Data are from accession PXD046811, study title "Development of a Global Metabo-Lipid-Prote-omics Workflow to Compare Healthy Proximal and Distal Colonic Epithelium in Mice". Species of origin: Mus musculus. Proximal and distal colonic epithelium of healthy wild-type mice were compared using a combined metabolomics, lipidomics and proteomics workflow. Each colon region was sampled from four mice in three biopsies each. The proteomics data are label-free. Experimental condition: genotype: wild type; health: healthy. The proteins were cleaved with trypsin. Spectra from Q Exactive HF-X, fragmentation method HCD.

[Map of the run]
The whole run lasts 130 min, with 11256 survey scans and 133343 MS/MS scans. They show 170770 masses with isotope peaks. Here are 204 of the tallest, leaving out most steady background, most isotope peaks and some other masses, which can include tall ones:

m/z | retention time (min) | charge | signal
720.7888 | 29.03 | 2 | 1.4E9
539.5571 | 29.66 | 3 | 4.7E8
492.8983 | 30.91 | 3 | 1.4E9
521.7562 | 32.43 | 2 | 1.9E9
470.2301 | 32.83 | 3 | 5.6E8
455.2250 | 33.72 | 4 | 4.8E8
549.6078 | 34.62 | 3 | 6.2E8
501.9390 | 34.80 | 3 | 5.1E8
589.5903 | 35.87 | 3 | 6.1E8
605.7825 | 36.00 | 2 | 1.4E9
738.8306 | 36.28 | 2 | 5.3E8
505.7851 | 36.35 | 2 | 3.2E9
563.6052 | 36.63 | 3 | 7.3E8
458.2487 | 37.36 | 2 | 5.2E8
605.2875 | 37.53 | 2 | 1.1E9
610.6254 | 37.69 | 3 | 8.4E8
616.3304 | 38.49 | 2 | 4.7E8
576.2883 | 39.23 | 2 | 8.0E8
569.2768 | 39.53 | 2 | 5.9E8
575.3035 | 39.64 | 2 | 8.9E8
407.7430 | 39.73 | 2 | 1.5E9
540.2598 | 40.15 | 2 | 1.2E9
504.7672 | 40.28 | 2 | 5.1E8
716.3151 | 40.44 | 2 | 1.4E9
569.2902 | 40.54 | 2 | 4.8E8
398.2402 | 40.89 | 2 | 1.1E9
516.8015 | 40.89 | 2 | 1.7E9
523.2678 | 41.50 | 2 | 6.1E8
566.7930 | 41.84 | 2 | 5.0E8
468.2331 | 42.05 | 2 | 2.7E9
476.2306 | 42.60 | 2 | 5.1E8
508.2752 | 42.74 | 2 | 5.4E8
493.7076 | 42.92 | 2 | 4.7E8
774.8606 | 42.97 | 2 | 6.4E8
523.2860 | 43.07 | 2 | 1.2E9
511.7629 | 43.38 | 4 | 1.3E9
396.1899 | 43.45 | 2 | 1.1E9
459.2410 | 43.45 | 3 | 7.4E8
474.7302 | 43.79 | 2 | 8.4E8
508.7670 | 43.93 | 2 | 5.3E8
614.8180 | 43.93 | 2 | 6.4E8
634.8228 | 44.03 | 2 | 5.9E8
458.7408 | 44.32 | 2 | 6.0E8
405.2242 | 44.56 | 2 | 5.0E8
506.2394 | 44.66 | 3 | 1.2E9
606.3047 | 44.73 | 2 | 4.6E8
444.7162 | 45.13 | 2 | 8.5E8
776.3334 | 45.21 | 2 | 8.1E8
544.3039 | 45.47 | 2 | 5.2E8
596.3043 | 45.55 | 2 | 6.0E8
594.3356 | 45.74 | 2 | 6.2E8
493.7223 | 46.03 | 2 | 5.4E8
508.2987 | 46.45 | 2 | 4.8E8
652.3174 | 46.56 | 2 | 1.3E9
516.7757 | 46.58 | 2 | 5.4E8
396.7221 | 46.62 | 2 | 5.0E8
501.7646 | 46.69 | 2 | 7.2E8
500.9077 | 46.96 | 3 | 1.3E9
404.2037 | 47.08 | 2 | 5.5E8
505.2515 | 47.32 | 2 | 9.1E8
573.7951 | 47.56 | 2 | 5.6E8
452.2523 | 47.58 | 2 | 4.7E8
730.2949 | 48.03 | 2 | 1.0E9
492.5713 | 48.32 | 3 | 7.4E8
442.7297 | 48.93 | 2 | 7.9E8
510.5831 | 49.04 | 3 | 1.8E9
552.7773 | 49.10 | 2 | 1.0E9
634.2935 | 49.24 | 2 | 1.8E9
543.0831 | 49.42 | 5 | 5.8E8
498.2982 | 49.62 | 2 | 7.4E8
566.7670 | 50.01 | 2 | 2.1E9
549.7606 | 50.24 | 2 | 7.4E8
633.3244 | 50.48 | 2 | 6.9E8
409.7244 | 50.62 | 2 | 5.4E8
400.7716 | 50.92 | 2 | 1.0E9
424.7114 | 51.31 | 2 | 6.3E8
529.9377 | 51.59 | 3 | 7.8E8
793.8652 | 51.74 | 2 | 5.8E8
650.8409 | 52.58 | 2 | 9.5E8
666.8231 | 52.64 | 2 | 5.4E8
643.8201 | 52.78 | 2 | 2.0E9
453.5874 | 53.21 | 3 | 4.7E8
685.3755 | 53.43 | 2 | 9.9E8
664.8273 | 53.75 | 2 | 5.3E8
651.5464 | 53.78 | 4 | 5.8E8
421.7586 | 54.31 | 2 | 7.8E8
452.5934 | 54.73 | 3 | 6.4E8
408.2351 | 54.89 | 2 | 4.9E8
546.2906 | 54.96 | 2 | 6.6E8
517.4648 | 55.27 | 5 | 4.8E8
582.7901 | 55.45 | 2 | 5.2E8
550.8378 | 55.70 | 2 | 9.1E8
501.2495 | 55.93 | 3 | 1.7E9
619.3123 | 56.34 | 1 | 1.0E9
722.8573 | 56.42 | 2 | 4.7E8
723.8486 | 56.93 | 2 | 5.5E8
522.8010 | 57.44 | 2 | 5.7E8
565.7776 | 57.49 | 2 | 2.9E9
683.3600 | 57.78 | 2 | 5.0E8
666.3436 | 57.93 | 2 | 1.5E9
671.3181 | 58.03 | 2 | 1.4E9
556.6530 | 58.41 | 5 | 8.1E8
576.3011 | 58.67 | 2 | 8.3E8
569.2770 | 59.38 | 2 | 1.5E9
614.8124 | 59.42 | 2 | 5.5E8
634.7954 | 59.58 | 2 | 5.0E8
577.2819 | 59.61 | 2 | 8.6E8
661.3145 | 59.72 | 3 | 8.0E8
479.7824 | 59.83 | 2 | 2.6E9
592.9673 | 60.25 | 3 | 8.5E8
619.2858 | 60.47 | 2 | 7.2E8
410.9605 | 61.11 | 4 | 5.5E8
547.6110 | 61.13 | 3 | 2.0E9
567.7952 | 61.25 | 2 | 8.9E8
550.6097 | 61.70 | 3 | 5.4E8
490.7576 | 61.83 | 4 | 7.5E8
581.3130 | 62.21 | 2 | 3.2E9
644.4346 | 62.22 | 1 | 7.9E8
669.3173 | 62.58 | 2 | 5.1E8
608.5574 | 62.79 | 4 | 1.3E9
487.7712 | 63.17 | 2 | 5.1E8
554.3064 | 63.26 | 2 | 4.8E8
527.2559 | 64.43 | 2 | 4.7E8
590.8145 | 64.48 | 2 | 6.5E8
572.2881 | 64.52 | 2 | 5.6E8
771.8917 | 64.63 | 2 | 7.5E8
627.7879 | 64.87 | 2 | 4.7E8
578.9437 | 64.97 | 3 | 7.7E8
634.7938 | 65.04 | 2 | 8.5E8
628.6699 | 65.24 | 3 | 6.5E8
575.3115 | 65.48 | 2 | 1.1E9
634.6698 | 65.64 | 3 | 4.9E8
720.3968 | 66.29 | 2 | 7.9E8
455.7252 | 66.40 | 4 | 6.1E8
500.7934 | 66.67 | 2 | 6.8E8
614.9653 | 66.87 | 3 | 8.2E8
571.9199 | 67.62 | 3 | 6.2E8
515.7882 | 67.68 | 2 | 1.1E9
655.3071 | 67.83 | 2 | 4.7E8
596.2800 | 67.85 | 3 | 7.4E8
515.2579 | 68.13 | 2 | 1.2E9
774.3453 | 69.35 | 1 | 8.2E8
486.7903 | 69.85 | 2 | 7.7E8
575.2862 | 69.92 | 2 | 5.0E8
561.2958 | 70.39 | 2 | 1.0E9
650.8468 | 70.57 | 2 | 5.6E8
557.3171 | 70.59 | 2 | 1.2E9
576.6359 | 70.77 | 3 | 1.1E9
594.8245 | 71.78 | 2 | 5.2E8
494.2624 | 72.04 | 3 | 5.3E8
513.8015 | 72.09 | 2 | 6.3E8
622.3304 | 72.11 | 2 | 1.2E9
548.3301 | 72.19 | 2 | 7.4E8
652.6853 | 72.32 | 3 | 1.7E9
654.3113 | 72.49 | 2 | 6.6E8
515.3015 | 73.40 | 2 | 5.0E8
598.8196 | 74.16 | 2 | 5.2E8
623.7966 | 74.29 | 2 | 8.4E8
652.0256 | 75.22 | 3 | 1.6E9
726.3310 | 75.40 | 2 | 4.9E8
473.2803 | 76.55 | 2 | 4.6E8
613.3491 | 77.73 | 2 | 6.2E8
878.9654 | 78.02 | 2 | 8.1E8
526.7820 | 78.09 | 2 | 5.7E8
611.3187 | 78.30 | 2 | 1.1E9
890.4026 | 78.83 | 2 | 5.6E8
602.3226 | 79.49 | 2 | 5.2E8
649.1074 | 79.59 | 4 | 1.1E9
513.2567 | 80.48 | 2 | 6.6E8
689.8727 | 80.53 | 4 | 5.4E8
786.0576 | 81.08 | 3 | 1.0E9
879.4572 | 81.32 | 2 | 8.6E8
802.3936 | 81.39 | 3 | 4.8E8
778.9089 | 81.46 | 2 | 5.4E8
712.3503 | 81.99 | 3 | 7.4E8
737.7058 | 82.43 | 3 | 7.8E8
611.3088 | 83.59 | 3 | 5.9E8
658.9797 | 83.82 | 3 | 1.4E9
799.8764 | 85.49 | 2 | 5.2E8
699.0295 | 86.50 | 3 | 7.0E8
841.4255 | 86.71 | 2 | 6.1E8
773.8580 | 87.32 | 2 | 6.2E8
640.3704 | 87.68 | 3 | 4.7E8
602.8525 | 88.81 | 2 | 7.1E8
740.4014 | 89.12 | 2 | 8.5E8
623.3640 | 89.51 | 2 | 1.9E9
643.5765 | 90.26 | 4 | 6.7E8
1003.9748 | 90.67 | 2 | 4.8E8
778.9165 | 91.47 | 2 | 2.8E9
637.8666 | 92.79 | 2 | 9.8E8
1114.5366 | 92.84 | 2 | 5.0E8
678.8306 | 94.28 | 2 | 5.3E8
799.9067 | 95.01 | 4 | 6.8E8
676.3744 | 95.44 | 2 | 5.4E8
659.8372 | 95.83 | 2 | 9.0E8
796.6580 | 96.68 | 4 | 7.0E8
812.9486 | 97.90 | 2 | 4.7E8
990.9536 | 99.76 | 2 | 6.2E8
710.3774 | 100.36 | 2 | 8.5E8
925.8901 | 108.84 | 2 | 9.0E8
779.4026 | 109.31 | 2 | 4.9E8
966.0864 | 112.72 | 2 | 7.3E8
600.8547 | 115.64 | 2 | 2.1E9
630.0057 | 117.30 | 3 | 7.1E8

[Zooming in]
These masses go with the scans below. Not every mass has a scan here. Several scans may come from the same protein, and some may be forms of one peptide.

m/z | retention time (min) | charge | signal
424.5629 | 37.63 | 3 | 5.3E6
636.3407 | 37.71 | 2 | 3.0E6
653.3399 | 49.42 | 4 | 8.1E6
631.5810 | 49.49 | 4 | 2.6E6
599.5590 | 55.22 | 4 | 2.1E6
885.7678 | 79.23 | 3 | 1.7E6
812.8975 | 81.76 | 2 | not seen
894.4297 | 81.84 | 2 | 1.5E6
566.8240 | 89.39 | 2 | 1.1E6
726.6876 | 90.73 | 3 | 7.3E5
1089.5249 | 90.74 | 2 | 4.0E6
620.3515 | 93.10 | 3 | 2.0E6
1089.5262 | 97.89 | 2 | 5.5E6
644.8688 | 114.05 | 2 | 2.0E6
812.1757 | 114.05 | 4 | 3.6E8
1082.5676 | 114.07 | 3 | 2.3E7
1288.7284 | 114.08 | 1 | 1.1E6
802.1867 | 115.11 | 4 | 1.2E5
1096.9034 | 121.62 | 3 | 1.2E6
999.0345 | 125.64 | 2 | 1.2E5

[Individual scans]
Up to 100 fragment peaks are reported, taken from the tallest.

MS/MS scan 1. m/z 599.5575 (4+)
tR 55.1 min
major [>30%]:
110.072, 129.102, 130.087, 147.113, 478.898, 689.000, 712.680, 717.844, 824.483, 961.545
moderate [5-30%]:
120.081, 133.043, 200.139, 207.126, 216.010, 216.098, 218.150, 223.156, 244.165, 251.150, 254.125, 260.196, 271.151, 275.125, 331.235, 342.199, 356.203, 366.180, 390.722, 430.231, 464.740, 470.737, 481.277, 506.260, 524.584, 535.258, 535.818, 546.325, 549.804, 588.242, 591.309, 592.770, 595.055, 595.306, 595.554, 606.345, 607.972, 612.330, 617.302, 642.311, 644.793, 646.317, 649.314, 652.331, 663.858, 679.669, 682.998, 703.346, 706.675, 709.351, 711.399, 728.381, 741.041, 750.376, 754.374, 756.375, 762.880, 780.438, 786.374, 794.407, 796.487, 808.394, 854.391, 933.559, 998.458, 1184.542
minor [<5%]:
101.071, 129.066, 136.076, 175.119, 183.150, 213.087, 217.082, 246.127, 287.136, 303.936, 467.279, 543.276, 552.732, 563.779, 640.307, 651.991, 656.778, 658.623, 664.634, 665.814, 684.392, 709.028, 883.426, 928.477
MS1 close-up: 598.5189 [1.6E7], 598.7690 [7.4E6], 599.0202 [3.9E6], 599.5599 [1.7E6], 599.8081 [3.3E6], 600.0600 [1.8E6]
Assignments: Imm-Q at 101.07, Imm-H at 110.07, y1-18 at 129.10, y1-17 at 130.09, Imm-C(cam) at 133.04, y1 at 147.11, int(SQ) at 216.10, int(IH-28) at 223.16, int(IH) at 251.15, b2-17 at 254.13, y2 at 260.20, b2 at 271.15, int(HH) at 275.13, int(SQA) at 287.14, y3 at 331.24, y6(2+) at 342.20, b6(2+) at 356.20, int(HLD) at 366.18, y7(2+) at 390.72, y8(2+) at 470.74, y12(3+) at 478.90, b8(2+) at 481.28, y13(3+) at 524.58, y9(2+) at 535.26, y5 at 546.33, b9(2+) at 549.80, y10(2+) at 592.77, parent-18(4+) at 595.06, y15(3+) at 595.31, b10(2+) at 606.35, b5 at 612.33, b15(3+) at 617.30, y11-18(2+) at 640.31, b16(3+) at 646.32, y11(2+) at 649.31, b11(2+) at 663.86, b17(3+) at 689.00, y18(3+) at 709.03, b6 at 711.40, b18(3+) at 712.68, y12(2+) at 717.84, b12(2+) at 728.38, b19(3+) at 750.38, y7 at 780.44, y13(2+) at 786.37, a7 at 796.49, b13(2+) at 808.39, b7 at 824.48, b8 at 961.55, y10 at 1184.54
Best candidate: NRPLMVIHHLDEC(+57.02)PHSQALK [99%]
Source protein: Anterior gradient protein 2 homolog (Agr2, O88312)

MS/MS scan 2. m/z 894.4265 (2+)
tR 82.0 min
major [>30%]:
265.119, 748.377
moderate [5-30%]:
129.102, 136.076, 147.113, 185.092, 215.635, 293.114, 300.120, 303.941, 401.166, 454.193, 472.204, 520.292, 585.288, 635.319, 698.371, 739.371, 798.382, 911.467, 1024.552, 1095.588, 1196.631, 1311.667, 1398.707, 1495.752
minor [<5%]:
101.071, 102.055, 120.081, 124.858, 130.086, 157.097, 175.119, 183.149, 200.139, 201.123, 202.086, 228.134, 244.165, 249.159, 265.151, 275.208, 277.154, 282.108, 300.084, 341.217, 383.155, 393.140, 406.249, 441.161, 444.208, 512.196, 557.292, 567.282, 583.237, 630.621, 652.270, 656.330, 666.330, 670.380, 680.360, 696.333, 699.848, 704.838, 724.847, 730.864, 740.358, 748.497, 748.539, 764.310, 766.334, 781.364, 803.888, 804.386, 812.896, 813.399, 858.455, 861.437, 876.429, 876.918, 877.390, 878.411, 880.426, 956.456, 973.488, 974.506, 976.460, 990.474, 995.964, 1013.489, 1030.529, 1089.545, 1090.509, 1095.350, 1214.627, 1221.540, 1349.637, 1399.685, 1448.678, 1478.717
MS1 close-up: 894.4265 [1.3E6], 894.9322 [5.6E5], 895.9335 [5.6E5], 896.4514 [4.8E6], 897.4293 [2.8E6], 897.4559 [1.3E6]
Assignments: Imm-E at 102.06, y1-18 at 129.10, y1-17 at 130.09, Imm-Y at 136.08, y1 at 147.11, int(PS-28) at 157.10, int(PS) at 185.09, int(LY-28) at 249.16, a2 at 265.12, y2 at 275.21, int(LY) at 277.15, int(PSD-18) at 282.11, b2 at 293.11, int(PSD) at 300.12, int(YDN) at 393.14, int(PSDT) at 401.17, y3 at 406.25, int(PSDTA) at 472.20, y4 at 520.29, int(PSDTAL) at 585.29, y5 at 635.32, y11(2+) at 656.33, y12(2+) at 699.85, y13-18(2+) at 739.37, y13(2+) at 748.38, b7 at 764.31, y6 at 798.38, y14-18(2+) at 803.89, y14-17(2+) at 804.39, y14(2+) at 812.90, y14(2+)+i at 813.40, b8 at 877.39, y7 at 911.47, b9 at 990.47, y8 at 1024.55, y9 at 1095.59, y10 at 1196.63, y11 at 1311.67, y13-17 at 1478.72, y13 at 1495.75
Best candidate: YEPSDTALLYDNMKK [99%]
Source protein: Anterior gradient protein 2 homolog (Agr2, O88312)

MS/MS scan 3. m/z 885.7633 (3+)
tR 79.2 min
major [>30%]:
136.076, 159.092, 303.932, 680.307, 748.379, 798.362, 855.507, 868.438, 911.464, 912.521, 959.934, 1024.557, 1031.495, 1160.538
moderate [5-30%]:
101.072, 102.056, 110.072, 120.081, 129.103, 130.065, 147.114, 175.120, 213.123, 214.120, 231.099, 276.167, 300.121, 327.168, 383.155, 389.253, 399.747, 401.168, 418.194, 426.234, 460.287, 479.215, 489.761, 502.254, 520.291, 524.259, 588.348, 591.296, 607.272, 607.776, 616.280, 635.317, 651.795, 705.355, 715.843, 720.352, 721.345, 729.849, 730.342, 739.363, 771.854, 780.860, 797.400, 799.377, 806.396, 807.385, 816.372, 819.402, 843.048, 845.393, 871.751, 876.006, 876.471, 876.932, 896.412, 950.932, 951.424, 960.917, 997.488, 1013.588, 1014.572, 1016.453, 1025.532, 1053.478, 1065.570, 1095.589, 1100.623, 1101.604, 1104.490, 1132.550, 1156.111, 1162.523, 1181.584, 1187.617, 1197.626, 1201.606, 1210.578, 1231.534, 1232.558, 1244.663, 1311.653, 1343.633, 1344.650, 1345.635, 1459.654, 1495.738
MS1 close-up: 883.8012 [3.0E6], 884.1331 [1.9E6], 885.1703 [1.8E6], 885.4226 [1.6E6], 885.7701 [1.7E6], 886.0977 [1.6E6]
Against scan 2, this peptide measures about 867.43 Da heavier. Shared peaks include scan 2's y4, y5, y7, y8, y9, y11, y13 and y13(2+). Shifted by that mass: that scan's b2 to 1160.54 (b9 here).
Assignments: Imm-E at 102.06, y1-18 at 129.10, Imm-Y at 136.08, y1 at 147.11, int(PSD) at 300.12, int(PSDT) at 401.17, y4 at 520.29, y5 at 635.32, b12(2+) at 730.34, y13-18(2+) at 739.36, y13(2+) at 748.38, b13-18(2+) at 771.85, b13(2+) at 780.86, b6 at 797.40, b14(2+) at 816.37, b7 at 868.44, y7 at 911.46, y8 at 1024.56, b8 at 1031.50, y9 at 1095.59, a9 at 1132.55, b9 at 1160.54, y11 at 1311.65, b12 at 1459.65, y13 at 1495.74
Best candidate: YSNRLYAYEPSDTALLYDNMKK [99%]
Source protein: Anterior gradient protein 2 homolog (Agr2, O88312)

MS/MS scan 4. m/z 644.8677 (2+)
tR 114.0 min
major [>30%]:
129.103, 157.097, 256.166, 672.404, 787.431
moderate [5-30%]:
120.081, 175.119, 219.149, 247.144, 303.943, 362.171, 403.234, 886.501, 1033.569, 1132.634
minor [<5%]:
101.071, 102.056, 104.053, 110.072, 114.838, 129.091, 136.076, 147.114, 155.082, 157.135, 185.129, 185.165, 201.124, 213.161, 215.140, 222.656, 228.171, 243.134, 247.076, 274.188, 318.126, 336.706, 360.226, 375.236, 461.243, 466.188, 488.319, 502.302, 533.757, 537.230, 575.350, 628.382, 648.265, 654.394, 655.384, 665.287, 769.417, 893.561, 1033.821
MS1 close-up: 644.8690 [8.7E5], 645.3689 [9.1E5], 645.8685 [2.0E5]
Assignments: Imm-F at 120.08, a1 at 129.10, b1 at 157.10, y1 at 175.12, int(SL) at 201.12, int(LT) at 215.14, int(VF-28) at 219.15, a2 at 228.17, int(VF) at 247.14, b2 at 256.17, y2 at 274.19, y6(2+) at 336.71, int(FVD) at 362.17, y3 at 375.24, b3 at 403.23, int(VFVD) at 461.24, y4 at 488.32, b4 at 502.30, y5 at 575.35, y6-18 at 654.39, y6-17 at 655.38, y6 at 672.40, y7-18 at 769.42, y7 at 787.43, y8 at 886.50, y9 at 1033.57, y10 at 1132.63
Best candidate: (+43.01)-IVFVDPSLTVR [90%]
Source protein: Anterior gradient protein 2 homolog (Agr2, O88312)

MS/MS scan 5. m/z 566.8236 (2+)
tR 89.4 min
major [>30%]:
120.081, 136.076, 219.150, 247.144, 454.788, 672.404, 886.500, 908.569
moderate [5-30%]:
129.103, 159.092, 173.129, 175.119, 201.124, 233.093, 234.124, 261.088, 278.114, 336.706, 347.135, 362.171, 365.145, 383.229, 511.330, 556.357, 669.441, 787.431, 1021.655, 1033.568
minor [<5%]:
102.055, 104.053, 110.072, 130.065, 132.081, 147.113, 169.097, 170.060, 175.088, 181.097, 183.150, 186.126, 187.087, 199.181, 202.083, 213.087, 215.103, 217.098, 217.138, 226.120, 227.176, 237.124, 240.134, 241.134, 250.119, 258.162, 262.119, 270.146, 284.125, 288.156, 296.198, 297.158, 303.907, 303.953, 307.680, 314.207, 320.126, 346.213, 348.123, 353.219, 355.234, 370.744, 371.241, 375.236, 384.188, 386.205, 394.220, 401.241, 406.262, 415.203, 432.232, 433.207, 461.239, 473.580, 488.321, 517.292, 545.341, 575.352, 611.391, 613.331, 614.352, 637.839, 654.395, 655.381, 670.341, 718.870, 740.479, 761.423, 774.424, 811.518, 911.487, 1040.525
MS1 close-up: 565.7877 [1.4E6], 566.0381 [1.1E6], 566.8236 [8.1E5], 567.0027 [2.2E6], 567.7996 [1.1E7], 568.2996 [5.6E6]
Relative to scan 4, the neutral mass is about 156.09 Da lighter. Recurring here: that scan's y3, y4, y5, y6, y6(2+), y7, y8 and y9. Moved by the same mass: that scan's b3 to 247.14 (b2 here), b4 to 346.21 (b3 here).
Assignments: Imm-F at 120.08, int(SL-28) at 173.13, y1 at 175.12, int(SL) at 201.12, int(DP) at 213.09, int(VD) at 215.10, a2 at 219.15, b2 at 247.14, int(LTV-18) at 296.20, int(LTV) at 314.21, y6(2+) at 336.71, b3 at 346.21, int(FVD) at 362.17, y3 at 375.24, y7(2+) at 394.22, int(SLTV) at 401.24, b4 at 461.24, y4 at 488.32, y9(2+) at 517.29, y5 at 575.35, y6-18 at 654.40, y6-17 at 655.38, y6 at 672.40, y7 at 787.43, y8 at 886.50, y9 at 1033.57
Best candidate: VFVDPSLTVR [99%]
Source protein: Anterior gradient protein 2 homolog (Agr2, O88312)

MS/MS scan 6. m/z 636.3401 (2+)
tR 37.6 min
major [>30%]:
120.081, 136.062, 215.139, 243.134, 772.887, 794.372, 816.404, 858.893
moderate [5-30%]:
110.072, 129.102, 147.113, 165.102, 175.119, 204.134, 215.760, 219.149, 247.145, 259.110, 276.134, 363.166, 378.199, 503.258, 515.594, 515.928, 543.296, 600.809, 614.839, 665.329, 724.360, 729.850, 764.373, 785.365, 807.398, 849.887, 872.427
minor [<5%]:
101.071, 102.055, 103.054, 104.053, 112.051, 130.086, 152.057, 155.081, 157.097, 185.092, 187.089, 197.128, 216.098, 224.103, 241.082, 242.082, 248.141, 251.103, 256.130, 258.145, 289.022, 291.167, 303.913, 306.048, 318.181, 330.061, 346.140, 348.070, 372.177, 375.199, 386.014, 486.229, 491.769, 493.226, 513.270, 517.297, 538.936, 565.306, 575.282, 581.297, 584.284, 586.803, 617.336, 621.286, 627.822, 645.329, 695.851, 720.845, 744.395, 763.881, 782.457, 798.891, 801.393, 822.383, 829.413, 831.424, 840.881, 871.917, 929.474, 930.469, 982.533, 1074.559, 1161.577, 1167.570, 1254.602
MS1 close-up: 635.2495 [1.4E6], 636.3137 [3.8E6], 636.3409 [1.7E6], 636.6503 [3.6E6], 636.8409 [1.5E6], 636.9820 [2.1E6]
Assignments: none
Best candidate: not identified

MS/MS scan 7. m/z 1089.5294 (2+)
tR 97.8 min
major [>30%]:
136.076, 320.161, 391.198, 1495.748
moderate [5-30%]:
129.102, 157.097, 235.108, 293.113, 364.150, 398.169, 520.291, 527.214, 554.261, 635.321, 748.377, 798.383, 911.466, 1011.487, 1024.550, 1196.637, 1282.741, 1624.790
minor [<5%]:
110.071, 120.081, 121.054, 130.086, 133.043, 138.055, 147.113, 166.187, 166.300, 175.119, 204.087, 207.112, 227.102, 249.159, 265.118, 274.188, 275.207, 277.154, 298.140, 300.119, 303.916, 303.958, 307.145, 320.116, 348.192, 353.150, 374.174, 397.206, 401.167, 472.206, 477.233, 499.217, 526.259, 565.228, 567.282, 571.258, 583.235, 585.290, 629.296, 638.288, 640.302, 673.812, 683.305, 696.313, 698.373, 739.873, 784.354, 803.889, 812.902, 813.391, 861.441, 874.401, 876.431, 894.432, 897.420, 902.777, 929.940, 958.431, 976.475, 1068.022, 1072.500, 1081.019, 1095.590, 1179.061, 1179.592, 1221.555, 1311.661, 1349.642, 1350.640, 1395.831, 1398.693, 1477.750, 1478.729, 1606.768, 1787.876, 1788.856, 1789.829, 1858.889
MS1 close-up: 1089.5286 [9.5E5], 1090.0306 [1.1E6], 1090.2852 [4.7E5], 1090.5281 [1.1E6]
Relative to scan 2, this peptide measures about 390.21 Da heavier. Recurring here: scan 2's y7, y8, y9, y10, y11, y13, y13(2+) and y14(2+). Shifted by that mass: that scan's b2 to 683.31 (b5 here).
Assignments: a1 at 129.10, y1-17 at 130.09, Imm-Y at 136.08, y1 at 147.11, b1 at 157.10, int(YA-28) at 207.11, int(EP) at 227.10, int(YA) at 235.11, int(LY-28) at 249.16, int(YE-28) at 265.12, y2 at 275.21, int(LY) at 277.15, int(YE) at 293.11, int(PSD) at 300.12, b2 at 320.16, int(AYE) at 364.15, b3 at 391.20, int(YAY) at 398.17, int(PSDT) at 401.17, int(PSDTA) at 472.21, y4 at 520.29, int(YAYE) at 527.21, b4 at 554.26, int(PSDTAL) at 585.29, y5 at 635.32, b5 at 683.31, y13(2+) at 748.38, y6 at 798.38, y14-18(2+) at 803.89, y14(2+) at 812.90, y15(2+) at 894.43, y7 at 911.47, y16(2+) at 929.94, y17(2+) at 1011.49, y8 at 1024.55, parent-17(2+) at 1081.02, y9 at 1095.59, y10 at 1196.64, y11 at 1311.66, y12 at 1398.69, y13-17 at 1478.73, y13 at 1495.75, y14-18 at 1606.77, y14 at 1624.79, y16 at 1858.89
Best candidate: (+43.01)-LYAYEPSDTALLYDNMKK [90%]
Source protein: Anterior gradient protein 2 homolog (Agr2, O88312)

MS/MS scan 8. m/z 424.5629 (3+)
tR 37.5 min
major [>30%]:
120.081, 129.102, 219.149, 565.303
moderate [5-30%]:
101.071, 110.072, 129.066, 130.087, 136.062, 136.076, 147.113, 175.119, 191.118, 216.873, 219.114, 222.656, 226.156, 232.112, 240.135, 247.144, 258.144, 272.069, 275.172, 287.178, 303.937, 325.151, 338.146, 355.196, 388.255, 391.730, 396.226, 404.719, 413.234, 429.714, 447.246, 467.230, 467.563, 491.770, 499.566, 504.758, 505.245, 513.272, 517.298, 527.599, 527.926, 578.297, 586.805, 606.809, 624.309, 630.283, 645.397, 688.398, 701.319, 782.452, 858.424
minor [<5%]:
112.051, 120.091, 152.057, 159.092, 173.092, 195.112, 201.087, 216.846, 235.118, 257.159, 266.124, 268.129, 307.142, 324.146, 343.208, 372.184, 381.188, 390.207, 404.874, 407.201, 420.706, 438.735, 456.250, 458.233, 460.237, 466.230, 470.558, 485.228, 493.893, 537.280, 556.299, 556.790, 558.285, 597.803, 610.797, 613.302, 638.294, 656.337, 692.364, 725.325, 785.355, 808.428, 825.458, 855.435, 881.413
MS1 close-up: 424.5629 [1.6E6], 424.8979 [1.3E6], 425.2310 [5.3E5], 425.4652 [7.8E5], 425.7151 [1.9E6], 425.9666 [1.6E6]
Assignments: Imm-Q at 101.07, Imm-H at 110.07, Imm-F at 120.08, y1-18 at 129.10, y1-17 at 130.09, y1 at 147.11, y2-18 at 257.16, y2-17 at 258.14, y2 at 275.17, int(AEH) at 338.15, y3 at 388.26, y6(2+) at 391.73, y7-18(2+) at 447.25, y7(2+) at 456.25, y8(2+) at 491.77, y4 at 517.30, y9-18(2+) at 556.30, y9-17(2+) at 556.79, y9(2+) at 565.30, y5 at 645.40, y6 at 782.45
Best candidate: (+43.01)-VFAEHKEIQK [45%]; alternatively VFAEHK(+43.01)EIQK [40%]
Source protein: Anterior gradient protein 2 homolog (Agr2, O88312)

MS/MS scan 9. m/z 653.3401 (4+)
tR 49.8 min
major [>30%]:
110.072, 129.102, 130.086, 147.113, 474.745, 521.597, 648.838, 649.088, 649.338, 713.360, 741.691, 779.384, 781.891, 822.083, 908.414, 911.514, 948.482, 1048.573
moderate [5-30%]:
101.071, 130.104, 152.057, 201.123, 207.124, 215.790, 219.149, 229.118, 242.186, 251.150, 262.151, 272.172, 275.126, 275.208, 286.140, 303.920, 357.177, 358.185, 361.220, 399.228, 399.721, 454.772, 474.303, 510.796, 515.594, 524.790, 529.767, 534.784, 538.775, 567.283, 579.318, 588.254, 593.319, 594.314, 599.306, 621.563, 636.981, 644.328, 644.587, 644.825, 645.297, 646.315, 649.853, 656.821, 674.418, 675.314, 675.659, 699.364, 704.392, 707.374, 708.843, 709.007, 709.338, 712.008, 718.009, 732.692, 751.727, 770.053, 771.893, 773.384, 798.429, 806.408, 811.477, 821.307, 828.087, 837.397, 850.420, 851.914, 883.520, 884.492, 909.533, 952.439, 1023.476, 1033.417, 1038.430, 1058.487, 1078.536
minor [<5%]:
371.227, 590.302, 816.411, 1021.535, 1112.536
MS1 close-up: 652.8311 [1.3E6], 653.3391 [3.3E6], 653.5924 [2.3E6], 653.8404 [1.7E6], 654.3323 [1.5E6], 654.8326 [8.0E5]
Relative to scan 1, this peptide measures about 215.13 Da heavier. Recurring here: scan 1's y1. Shifted by that mass, divided by the ion's charge: scan 1's b16(3+) to 718.01 (b18(3+) here), b19(3+) to 822.08 (b21(3+) here).
Assignments: Imm-Q at 101.07, Imm-H at 110.07, y1-18 at 129.10, y1-17 at 130.09, y3(3+) at 130.10, y1 at 147.11, int(LD-28) at 201.12, int(LD) at 229.12, int(LK) at 242.19, int(IH) at 251.15, int(HH) at 275.13, y2 at 275.21, b3 at 358.19, b7(2+) at 399.72, y8(2+) at 454.77, y13(3+) at 521.60, b9(2+) at 524.79, y9(2+) at 534.78, y14(3+) at 567.28, y10-18(2+) at 590.30, b10(2+) at 593.32, y10(2+) at 599.31, b16(3+) at 646.32, parent-18(4+) at 648.84, parent-17(4+) at 649.09, parent-17(4+)+i at 649.34, y11(2+) at 656.82, y6 at 674.42, b6 at 699.36, b12(2+) at 707.37, y12(2+) at 713.36, b18(3+) at 718.01, b19(3+) at 741.69, y19(3+) at 751.73, b13(2+) at 771.89, y13-17(2+) at 773.38, b20(3+) at 779.38, y13(2+) at 781.89, b7 at 798.43, y7 at 811.48, b21(3+) at 822.08, y14(2+) at 850.42, b14(2+) at 851.91, a8 at 883.52, b8 at 911.51, b9 at 1048.57
Best candidate: SNRPLMVIHHLDEC(+57.02)PHSQALKK [99%]
Source protein: Anterior gradient protein 2 homolog (Agr2, O88312)

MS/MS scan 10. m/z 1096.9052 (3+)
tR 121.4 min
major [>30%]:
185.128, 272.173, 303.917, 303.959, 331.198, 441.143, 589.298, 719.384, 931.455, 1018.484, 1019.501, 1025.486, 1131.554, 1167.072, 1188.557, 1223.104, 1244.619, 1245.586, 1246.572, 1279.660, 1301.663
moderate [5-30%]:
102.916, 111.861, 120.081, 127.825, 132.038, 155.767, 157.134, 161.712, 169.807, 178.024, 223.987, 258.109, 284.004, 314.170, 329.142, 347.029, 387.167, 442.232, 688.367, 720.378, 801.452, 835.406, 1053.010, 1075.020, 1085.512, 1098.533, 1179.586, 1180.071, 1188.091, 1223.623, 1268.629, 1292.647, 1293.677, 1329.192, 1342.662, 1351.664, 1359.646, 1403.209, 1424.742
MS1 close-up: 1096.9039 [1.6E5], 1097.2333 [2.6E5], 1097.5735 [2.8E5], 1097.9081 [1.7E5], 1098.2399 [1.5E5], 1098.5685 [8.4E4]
Assignments: Imm-F at 120.08, a2 at 157.13, b2 at 185.13, y2 at 272.17, b3 at 314.17, b4 at 442.23, b5 at 589.30, b6 at 688.37, y6 at 719.38, y12(2+) at 720.38, b7 at 801.45, y8 at 931.46, y9 at 1018.48, y20-17(2+) at 1179.59, y20(2+) at 1188.09, y21(2+) at 1244.62, y11 at 1268.63, y22-17(2+) at 1292.65
Best candidate: LAEQFVLLNLVYETTDK(+43.01)HLSPDGQYVPR [30%]
Source protein: Anterior gradient protein 2 homolog (Agr2, O88312), if the peptide is right

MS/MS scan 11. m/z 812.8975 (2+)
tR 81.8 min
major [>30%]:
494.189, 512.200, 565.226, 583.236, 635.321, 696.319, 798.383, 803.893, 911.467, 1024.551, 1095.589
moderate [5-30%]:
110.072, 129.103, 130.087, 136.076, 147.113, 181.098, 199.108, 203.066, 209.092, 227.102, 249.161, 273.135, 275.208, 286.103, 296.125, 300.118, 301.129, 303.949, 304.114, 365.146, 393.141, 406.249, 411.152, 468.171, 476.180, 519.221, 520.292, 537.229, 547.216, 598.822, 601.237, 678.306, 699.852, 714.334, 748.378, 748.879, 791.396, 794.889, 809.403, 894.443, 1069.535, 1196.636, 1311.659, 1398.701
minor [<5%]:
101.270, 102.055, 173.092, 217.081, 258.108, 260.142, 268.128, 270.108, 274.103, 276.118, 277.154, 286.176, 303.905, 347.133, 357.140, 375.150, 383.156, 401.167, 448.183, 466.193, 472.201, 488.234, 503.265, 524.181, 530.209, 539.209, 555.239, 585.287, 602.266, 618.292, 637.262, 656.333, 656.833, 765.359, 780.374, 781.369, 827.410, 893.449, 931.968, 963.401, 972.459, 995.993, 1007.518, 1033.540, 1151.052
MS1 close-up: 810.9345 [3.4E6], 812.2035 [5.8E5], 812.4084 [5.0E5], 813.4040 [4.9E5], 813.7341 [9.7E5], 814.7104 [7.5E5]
Compared with scan 2, the neutral mass is about 163.06 Da lighter. Shared peaks include scan 2's y7, y8, y9, y10, y11, y11(2+), y12(2+) and y13(2+). Shifted by that mass: that scan's b8 to 714.33 (b7 here), b9 to 827.41 (b8 here).
Assignments: a1 at 102.06, y1-18 at 129.10, y1-17 at 130.09, Imm-Y at 136.08, y1 at 147.11, int(TA) at 173.09, a2 at 199.11, int(SD) at 203.07, b2-18 at 209.09, int(DT) at 217.08, b2 at 227.10, int(LY-28) at 249.16, int(MK) at 260.14, y2 at 275.21, int(LY) at 277.15, int(SDT-18) at 286.10, int(TAL) at 286.18, b3-18 at 296.13, int(PSD) at 300.12, int(SDT) at 304.11, int(SDTA) at 375.15, int(YDN) at 393.14, int(PSDT) at 401.17, y3 at 406.25, b4-18 at 411.15, y4-17 at 503.27, b5-18 at 512.20, y4 at 520.29, int(YDNM) at 524.18, b5 at 530.21, b6-18 at 583.24, int(PSDTAL) at 585.29, y10(2+) at 598.82, y5-17 at 618.29, y5 at 635.32, y11(2+) at 656.33, y11(2+)+i at 656.83, b7-18 at 696.32, y12(2+) at 699.85, b7 at 714.33, y13(2+) at 748.38, y13(2+)+i at 748.88, y6-18 at 780.37, y6 at 798.38, parent-18(2+) at 803.89, b8-18 at 809.40, b8 at 827.41, y7-18 at 893.45, y7-17 at 894.44, y7 at 911.47, y8-17 at 1007.52, y8 at 1024.55, y9 at 1095.59, y10 at 1196.64, y11 at 1311.66, y12 at 1398.70
Best candidate: EPSDTALLYDNMKK [99%]
Source protein: Anterior gradient protein 2 homolog (Agr2, O88312)

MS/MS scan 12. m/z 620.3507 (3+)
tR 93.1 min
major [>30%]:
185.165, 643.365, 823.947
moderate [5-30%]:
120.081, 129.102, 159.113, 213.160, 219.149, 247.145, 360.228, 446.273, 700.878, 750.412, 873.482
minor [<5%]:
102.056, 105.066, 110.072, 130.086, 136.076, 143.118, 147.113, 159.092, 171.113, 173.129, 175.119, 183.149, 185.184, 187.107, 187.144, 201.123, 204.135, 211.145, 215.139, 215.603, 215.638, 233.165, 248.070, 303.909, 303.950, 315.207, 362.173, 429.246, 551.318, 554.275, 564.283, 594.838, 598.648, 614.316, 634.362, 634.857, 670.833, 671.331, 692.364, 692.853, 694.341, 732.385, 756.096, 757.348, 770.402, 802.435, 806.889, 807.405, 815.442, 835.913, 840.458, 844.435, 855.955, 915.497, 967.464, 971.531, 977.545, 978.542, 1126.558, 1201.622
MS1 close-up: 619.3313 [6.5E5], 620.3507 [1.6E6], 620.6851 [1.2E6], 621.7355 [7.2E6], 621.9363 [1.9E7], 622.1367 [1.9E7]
Assignments: Imm-F at 120.08, int(SL-28) at 173.13, y1 at 175.12, a2 at 185.17, int(LT-28) at 187.14, int(SL) at 201.12, b2 at 213.16, int(LT) at 215.14, int(VF-28) at 219.15, int(VF) at 247.15, b3 at 360.23, int(FVD) at 362.17, y4-17 at 429.25, y4 at 446.27, y10(2+) at 551.32, y11(2+) at 594.84, y12-18(2+) at 634.36, y12-17(2+) at 634.86, y12(2+) at 643.37, y13-17(2+) at 692.36, y13(2+) at 700.88, y14(2+) at 750.41, y15(2+) at 823.95, y16(2+) at 873.48, y9-17 at 971.53
Best candidate: IVFVDPSLTVRADITGR [99%]
Source protein: Anterior gradient protein 2 homolog (Agr2, O88312)

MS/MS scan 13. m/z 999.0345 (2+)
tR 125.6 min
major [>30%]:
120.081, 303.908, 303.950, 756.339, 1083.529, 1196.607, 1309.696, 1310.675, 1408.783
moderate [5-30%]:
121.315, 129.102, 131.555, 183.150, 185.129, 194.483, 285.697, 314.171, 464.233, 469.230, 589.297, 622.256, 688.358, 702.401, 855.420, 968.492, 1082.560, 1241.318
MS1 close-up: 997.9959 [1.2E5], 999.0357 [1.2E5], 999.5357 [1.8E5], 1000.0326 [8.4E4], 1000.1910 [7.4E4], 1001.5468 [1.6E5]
Assignments: Imm-F at 120.08, y1-18 at 129.10, b2 at 185.13, b3 at 314.17, y4 at 464.23, b5 at 589.30, b6 at 688.36, y6 at 756.34, y7 at 855.42, y8 at 968.49, y9 at 1083.53, y10 at 1196.61, y11 at 1309.70, y12 at 1408.78
Best candidate: LAEQFVLLN(+0.98)LVYETTDK [99%]
Source protein: Anterior gradient protein 2 homolog (Agr2, O88312)

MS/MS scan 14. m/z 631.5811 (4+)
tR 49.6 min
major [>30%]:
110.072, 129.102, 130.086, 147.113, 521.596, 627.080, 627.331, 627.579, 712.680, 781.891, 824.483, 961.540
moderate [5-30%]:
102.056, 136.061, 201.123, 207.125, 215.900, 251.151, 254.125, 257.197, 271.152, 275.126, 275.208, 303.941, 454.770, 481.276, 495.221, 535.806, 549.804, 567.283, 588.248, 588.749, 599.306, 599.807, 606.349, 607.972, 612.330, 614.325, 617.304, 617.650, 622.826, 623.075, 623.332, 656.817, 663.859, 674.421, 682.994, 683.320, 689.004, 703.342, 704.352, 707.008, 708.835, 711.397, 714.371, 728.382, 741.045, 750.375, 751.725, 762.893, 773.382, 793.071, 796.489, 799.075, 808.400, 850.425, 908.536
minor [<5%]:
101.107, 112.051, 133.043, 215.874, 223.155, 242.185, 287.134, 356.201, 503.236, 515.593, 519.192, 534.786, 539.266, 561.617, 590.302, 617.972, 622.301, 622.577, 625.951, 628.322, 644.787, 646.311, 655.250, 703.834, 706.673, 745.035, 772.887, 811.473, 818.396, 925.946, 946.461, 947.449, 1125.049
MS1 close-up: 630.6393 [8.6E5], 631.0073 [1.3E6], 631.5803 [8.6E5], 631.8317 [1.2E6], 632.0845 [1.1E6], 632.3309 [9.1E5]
Against scan 9, the neutral mass is about 87.04 Da lighter. The peaks in common include that scan's y9(2+), y10(2+), y11(2+), y13(2+), y13(3+), y14(2+), y14(3+) and y19(3+). Moved by the same mass, divided by the ion's charge: scan 9's b3 to 271.15 (b2 here), b6 to 612.33 (b5 here), b7 to 711.40 (b6 here), b7(2+) to 356.20 (b6(2+) here), b8 to 824.48 (b7 here).
Assignments: Imm-K at 101.11, Imm-E at 102.06, Imm-H at 110.07, y1-18 at 129.10, y1-17 at 130.09, Imm-C(cam) at 133.04, y1 at 147.11, int(IH-28) at 223.16, int(LK) at 242.19, int(IH) at 251.15, b2-17 at 254.13, y2-18 at 257.20, b2 at 271.15, int(HH) at 275.13, y2 at 275.21, int(SQA) at 287.13, b6(2+) at 356.20, y8(2+) at 454.77, b8(2+) at 481.28, int(HLDE) at 495.22, int(HHLD) at 503.24, y13(3+) at 521.60, y9(2+) at 534.79, b13(3+) at 539.27, b9(2+) at 549.80, y14(3+) at 567.28, y10-18(2+) at 590.30, y10(2+) at 599.31, y10(2+)+i at 599.81, b10(2+) at 606.35, b5 at 612.33, b15(3+) at 617.30, parent-18(4+) at 627.08, parent-17(4+) at 627.33, parent-17(4+)+i at 627.58, b16(3+) at 646.31, y11(2+) at 656.82, b11(2+) at 663.86, y6 at 674.42, b17(3+) at 689.00, y12-18(2+) at 704.35, b6 at 711.40, b18(3+) at 712.68, b12(2+) at 728.38, b19(3+) at 750.38, y19(3+) at 751.73, y13-18(2+) at 772.89, y13-17(2+) at 773.38, y13(2+) at 781.89, b20(3+) at 793.07, a7 at 796.49, b13(2+) at 808.40, y7 at 811.47, b7 at 824.48, y14(2+) at 850.43, y8 at 908.54, b8 at 961.54, b19(2+) at 1125.05
Best candidate: NRPLMVIHHLDEC(+57.02)PHSQALKK [99%]
Source protein: Anterior gradient protein 2 homolog (Agr2, O88312)

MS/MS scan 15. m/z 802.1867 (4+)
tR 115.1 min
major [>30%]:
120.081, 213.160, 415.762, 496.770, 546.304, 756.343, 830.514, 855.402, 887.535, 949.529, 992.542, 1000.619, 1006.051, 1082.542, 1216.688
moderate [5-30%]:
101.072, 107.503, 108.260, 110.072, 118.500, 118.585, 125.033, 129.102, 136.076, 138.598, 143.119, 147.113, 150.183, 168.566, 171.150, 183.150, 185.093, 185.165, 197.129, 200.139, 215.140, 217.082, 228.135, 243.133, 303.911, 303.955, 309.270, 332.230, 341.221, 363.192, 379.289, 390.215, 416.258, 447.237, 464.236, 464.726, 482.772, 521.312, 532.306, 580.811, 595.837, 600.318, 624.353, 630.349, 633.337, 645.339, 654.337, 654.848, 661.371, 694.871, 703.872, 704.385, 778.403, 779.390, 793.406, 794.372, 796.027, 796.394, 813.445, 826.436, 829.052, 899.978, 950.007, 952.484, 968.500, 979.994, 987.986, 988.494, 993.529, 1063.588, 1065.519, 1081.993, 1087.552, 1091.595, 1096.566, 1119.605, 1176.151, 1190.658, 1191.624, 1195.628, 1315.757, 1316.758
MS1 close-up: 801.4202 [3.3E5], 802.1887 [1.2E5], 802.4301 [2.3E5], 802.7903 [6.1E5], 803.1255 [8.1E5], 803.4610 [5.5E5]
Relative to scan 13, this peptide measures about 1208.66 Da heavier. Shared peaks include that scan's y4, y6, y7 and y8.
Assignments: Imm-Q at 101.07, Imm-H at 110.07, Imm-F at 120.08, y1-18 at 129.10, Imm-Y at 136.08, y1 at 147.11, y3 at 363.19, y4 at 464.24, b15(3+) at 600.32, b16(3+) at 633.34, y11(2+) at 654.85, y12(2+) at 704.39, y6 at 756.34, b14(2+) at 826.44, y7 at 855.40, b15(2+) at 899.98, b16(2+) at 949.53, y8 at 968.50, b17(2+) at 1006.05, b9-17 at 1065.52, b9 at 1082.54, b19(2+) at 1119.61, b20(2+) at 1176.15, y10 at 1195.63, b21-18(2+) at 1216.69
Best candidate: VFAEHKEIQKLAEQFVLLNLVYETTDK [90%]
Source protein: Anterior gradient protein 2 homolog (Agr2, O88312)
Apparently also in the isolation window: VPFIHVGNQVVSELGPIVQFVK [z=3] - b2 at 197.13, y7 at 830.51, y8 at 887.54, y9 at 1000.62, b10 at 1091.60, b11 at 1190.66, y12 at 1315.76

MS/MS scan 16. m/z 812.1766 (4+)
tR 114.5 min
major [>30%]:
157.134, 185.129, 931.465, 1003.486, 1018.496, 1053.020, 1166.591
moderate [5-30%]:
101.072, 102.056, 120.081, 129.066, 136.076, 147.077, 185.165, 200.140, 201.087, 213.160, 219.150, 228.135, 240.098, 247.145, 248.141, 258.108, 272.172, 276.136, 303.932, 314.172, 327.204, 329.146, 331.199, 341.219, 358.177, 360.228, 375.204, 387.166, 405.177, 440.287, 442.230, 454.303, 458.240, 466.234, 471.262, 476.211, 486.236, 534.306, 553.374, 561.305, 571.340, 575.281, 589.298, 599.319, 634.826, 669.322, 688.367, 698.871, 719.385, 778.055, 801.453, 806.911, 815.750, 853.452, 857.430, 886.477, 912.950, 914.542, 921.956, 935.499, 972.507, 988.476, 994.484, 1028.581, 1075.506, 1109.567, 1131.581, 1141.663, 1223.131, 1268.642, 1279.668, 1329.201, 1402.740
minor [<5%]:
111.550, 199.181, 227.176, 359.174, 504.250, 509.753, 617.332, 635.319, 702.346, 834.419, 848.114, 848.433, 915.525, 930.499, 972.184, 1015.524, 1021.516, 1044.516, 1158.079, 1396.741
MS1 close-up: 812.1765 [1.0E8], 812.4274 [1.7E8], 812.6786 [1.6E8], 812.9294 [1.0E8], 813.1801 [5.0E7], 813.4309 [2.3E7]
Compared with scan 13, the neutral mass is about 1248.62 Da heavier. Recurring here: scan 13's b2, b3, b5 and b6.
Assignments: Imm-Q at 101.07, Imm-E at 102.06, Imm-F at 120.08, Imm-Y at 136.08, a2 at 157.13, b2 at 185.13, int(VL-28) at 185.17, int(LL-28) at 199.18, int(LN-28) at 200.14, int(AE) at 201.09, int(VL) at 213.16, int(FV-28) at 219.15, int(LL) at 227.18, int(LN) at 228.14, int(EQ-18) at 240.10, int(FV) at 247.15, int(QF-28) at 248.14, int(EQ) at 258.11, y2 at 272.17, int(QF) at 276.14, b3 at 314.17, int(NLV) at 327.20, int(AEQ) at 329.15, int(LLN) at 341.22, int(FVL) at 360.23, int(QFV) at 375.20, int(EQF-18) at 387.17, int(EQF) at 405.18, int(VLLN) at 440.29, b4 at 442.23, int(LLNL) at 454.30, y8(2+) at 466.23, int(EQFV) at 504.25, y9(2+) at 509.75, y4 at 534.31, a5 at 561.31, b5 at 589.30, y11(2+) at 634.83, y17(3+) at 669.32, b6 at 688.37, y12(2+) at 698.87, y18(3+) at 702.35, y6 at 719.39, y20(3+) at 778.06, b7 at 801.45, y14(2+) at 806.91, y21(3+) at 815.75, y7 at 834.42, y15-18(2+) at 848.43, y22(3+) at 853.45, y15(2+) at 857.43, y23(3+) at 886.48, y16-18(2+) at 912.95, b8 at 914.54, y16(2+) at 921.96, y8 at 931.47, y24(3+) at 935.50, y17-18(2+) at 994.48, y17(2+) at 1003.49, y9 at 1018.50, b9 at 1028.58, y18-17(2+) at 1044.52, y18(2+) at 1053.02, y19(2+) at 1109.57, y10 at 1131.58, b10 at 1141.66, y20-17(2+) at 1158.08, y20(2+) at 1166.59, y21(2+) at 1223.13, y11 at 1268.64, y22(2+) at 1279.67, y23(2+) at 1329.20, y12 at 1396.74, y24(2+) at 1402.74
Best candidate: LAEQFVLLNLVYETTDKHLSPDGQYVPR [99%]
Source protein: Anterior gradient protein 2 homolog (Agr2, O88312)

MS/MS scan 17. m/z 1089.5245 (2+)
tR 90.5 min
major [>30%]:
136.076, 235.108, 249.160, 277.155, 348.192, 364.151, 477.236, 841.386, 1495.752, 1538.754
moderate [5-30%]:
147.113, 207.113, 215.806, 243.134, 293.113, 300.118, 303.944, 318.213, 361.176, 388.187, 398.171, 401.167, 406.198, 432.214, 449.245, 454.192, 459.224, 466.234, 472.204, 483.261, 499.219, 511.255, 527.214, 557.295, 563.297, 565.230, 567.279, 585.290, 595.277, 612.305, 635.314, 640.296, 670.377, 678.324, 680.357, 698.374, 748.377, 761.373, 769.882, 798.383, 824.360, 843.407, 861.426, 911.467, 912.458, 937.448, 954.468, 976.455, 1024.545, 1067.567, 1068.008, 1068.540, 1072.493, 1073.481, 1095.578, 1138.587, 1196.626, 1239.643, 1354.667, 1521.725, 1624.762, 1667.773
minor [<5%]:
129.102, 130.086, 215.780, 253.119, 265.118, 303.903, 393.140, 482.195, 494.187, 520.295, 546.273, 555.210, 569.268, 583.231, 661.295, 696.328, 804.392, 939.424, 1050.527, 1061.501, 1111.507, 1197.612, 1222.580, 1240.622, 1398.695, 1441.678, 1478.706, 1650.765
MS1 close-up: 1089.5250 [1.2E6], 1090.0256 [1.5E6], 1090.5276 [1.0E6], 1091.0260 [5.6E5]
Assignments: y1-18 at 129.10, y1-17 at 130.09, Imm-Y at 136.08, y1 at 147.11, int(YA-28) at 207.11, int(YA) at 235.11, a2 at 249.16, int(YE-28) at 265.12, b2 at 277.16, int(YE) at 293.11, int(PSD) at 300.12, y2 at 318.21, b3 at 348.19, int(AYE) at 364.15, int(YDN) at 393.14, int(YAY) at 398.17, int(PSDT) at 401.17, int(PSDTA) at 472.20, a4 at 483.26, b4 at 511.26, int(YAYE) at 527.21, y4-17 at 546.27, y4 at 563.30, int(PSDTAL) at 585.29, a5 at 612.31, b5 at 640.30, y5-17 at 661.30, y5 at 678.32, y13-17(2+) at 761.37, y13(2+) at 769.88, y6-17 at 824.36, y6 at 841.39, y7-17 at 937.45, y7 at 954.47, y8-17 at 1050.53, y8 at 1067.57, b10 at 1111.51, y9 at 1138.59, y10 at 1239.64, y11 at 1354.67, y13-17 at 1521.73, y13 at 1538.75, y14-17 at 1650.77
Best candidate: LYAYEPSDTALLYDNMK(+43.01)K [90%]
Source protein: Anterior gradient protein 2 homolog (Agr2, O88312)

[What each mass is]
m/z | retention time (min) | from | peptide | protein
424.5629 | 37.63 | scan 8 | (+43.01)-VFAEHKEIQK (site uncertain) | Agr2
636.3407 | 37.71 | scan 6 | not assigned | -
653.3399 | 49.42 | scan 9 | SNRPLMVIHHLDEC(+57.02)PHSQALKK | Agr2
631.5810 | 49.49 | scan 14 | NRPLMVIHHLDEC(+57.02)PHSQALKK | Agr2
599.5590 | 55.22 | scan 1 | NRPLMVIHHLDEC(+57.02)PHSQALK | Agr2
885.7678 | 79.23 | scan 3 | YSNRLYAYEPSDTALLYDNMKK | Agr2
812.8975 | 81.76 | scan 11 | EPSDTALLYDNMKK | Agr2
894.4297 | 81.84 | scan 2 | YEPSDTALLYDNMKK | Agr2
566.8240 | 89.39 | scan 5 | VFVDPSLTVR | Agr2
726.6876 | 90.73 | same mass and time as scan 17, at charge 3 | LYAYEPSDTALLYDNMK(+43.01)K | Agr2
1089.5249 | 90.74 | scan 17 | LYAYEPSDTALLYDNMK(+43.01)K | Agr2
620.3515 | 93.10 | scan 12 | IVFVDPSLTVRADITGR | Agr2
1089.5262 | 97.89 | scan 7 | (+43.01)-LYAYEPSDTALLYDNMKK | Agr2
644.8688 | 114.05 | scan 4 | (+43.01)-IVFVDPSLTVR | Agr2
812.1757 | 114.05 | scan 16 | LAEQFVLLNLVYETTDKHLSPDGQYVPR | Agr2
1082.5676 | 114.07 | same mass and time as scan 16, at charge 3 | LAEQFVLLNLVYETTDKHLSPDGQYVPR | Agr2
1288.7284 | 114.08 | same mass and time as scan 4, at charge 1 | (+43.01)-IVFVDPSLTVR | Agr2
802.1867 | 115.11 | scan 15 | VFAEHKEIQKLAEQFVLLNLVYETTDK | Agr2
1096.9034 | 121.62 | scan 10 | LAEQFVLLNLVYETTDK(+43.01)HLSPDGQYVPR (only a guess) | Agr2, if the peptide is right
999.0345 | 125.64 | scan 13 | LAEQFVLLN(+0.98)LVYETTDK | Agr2

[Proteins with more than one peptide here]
- Scans 1, 2, 3, 4, 5, 7, 8, 9, 11, 12, 13, 14, 15, 16 and 17: 14 peptides of Anterior gradient protein 2 homolog (Agr2, O88312). These scans cover residues 68-166 of its 175 residues. Scan 10 may belong here too.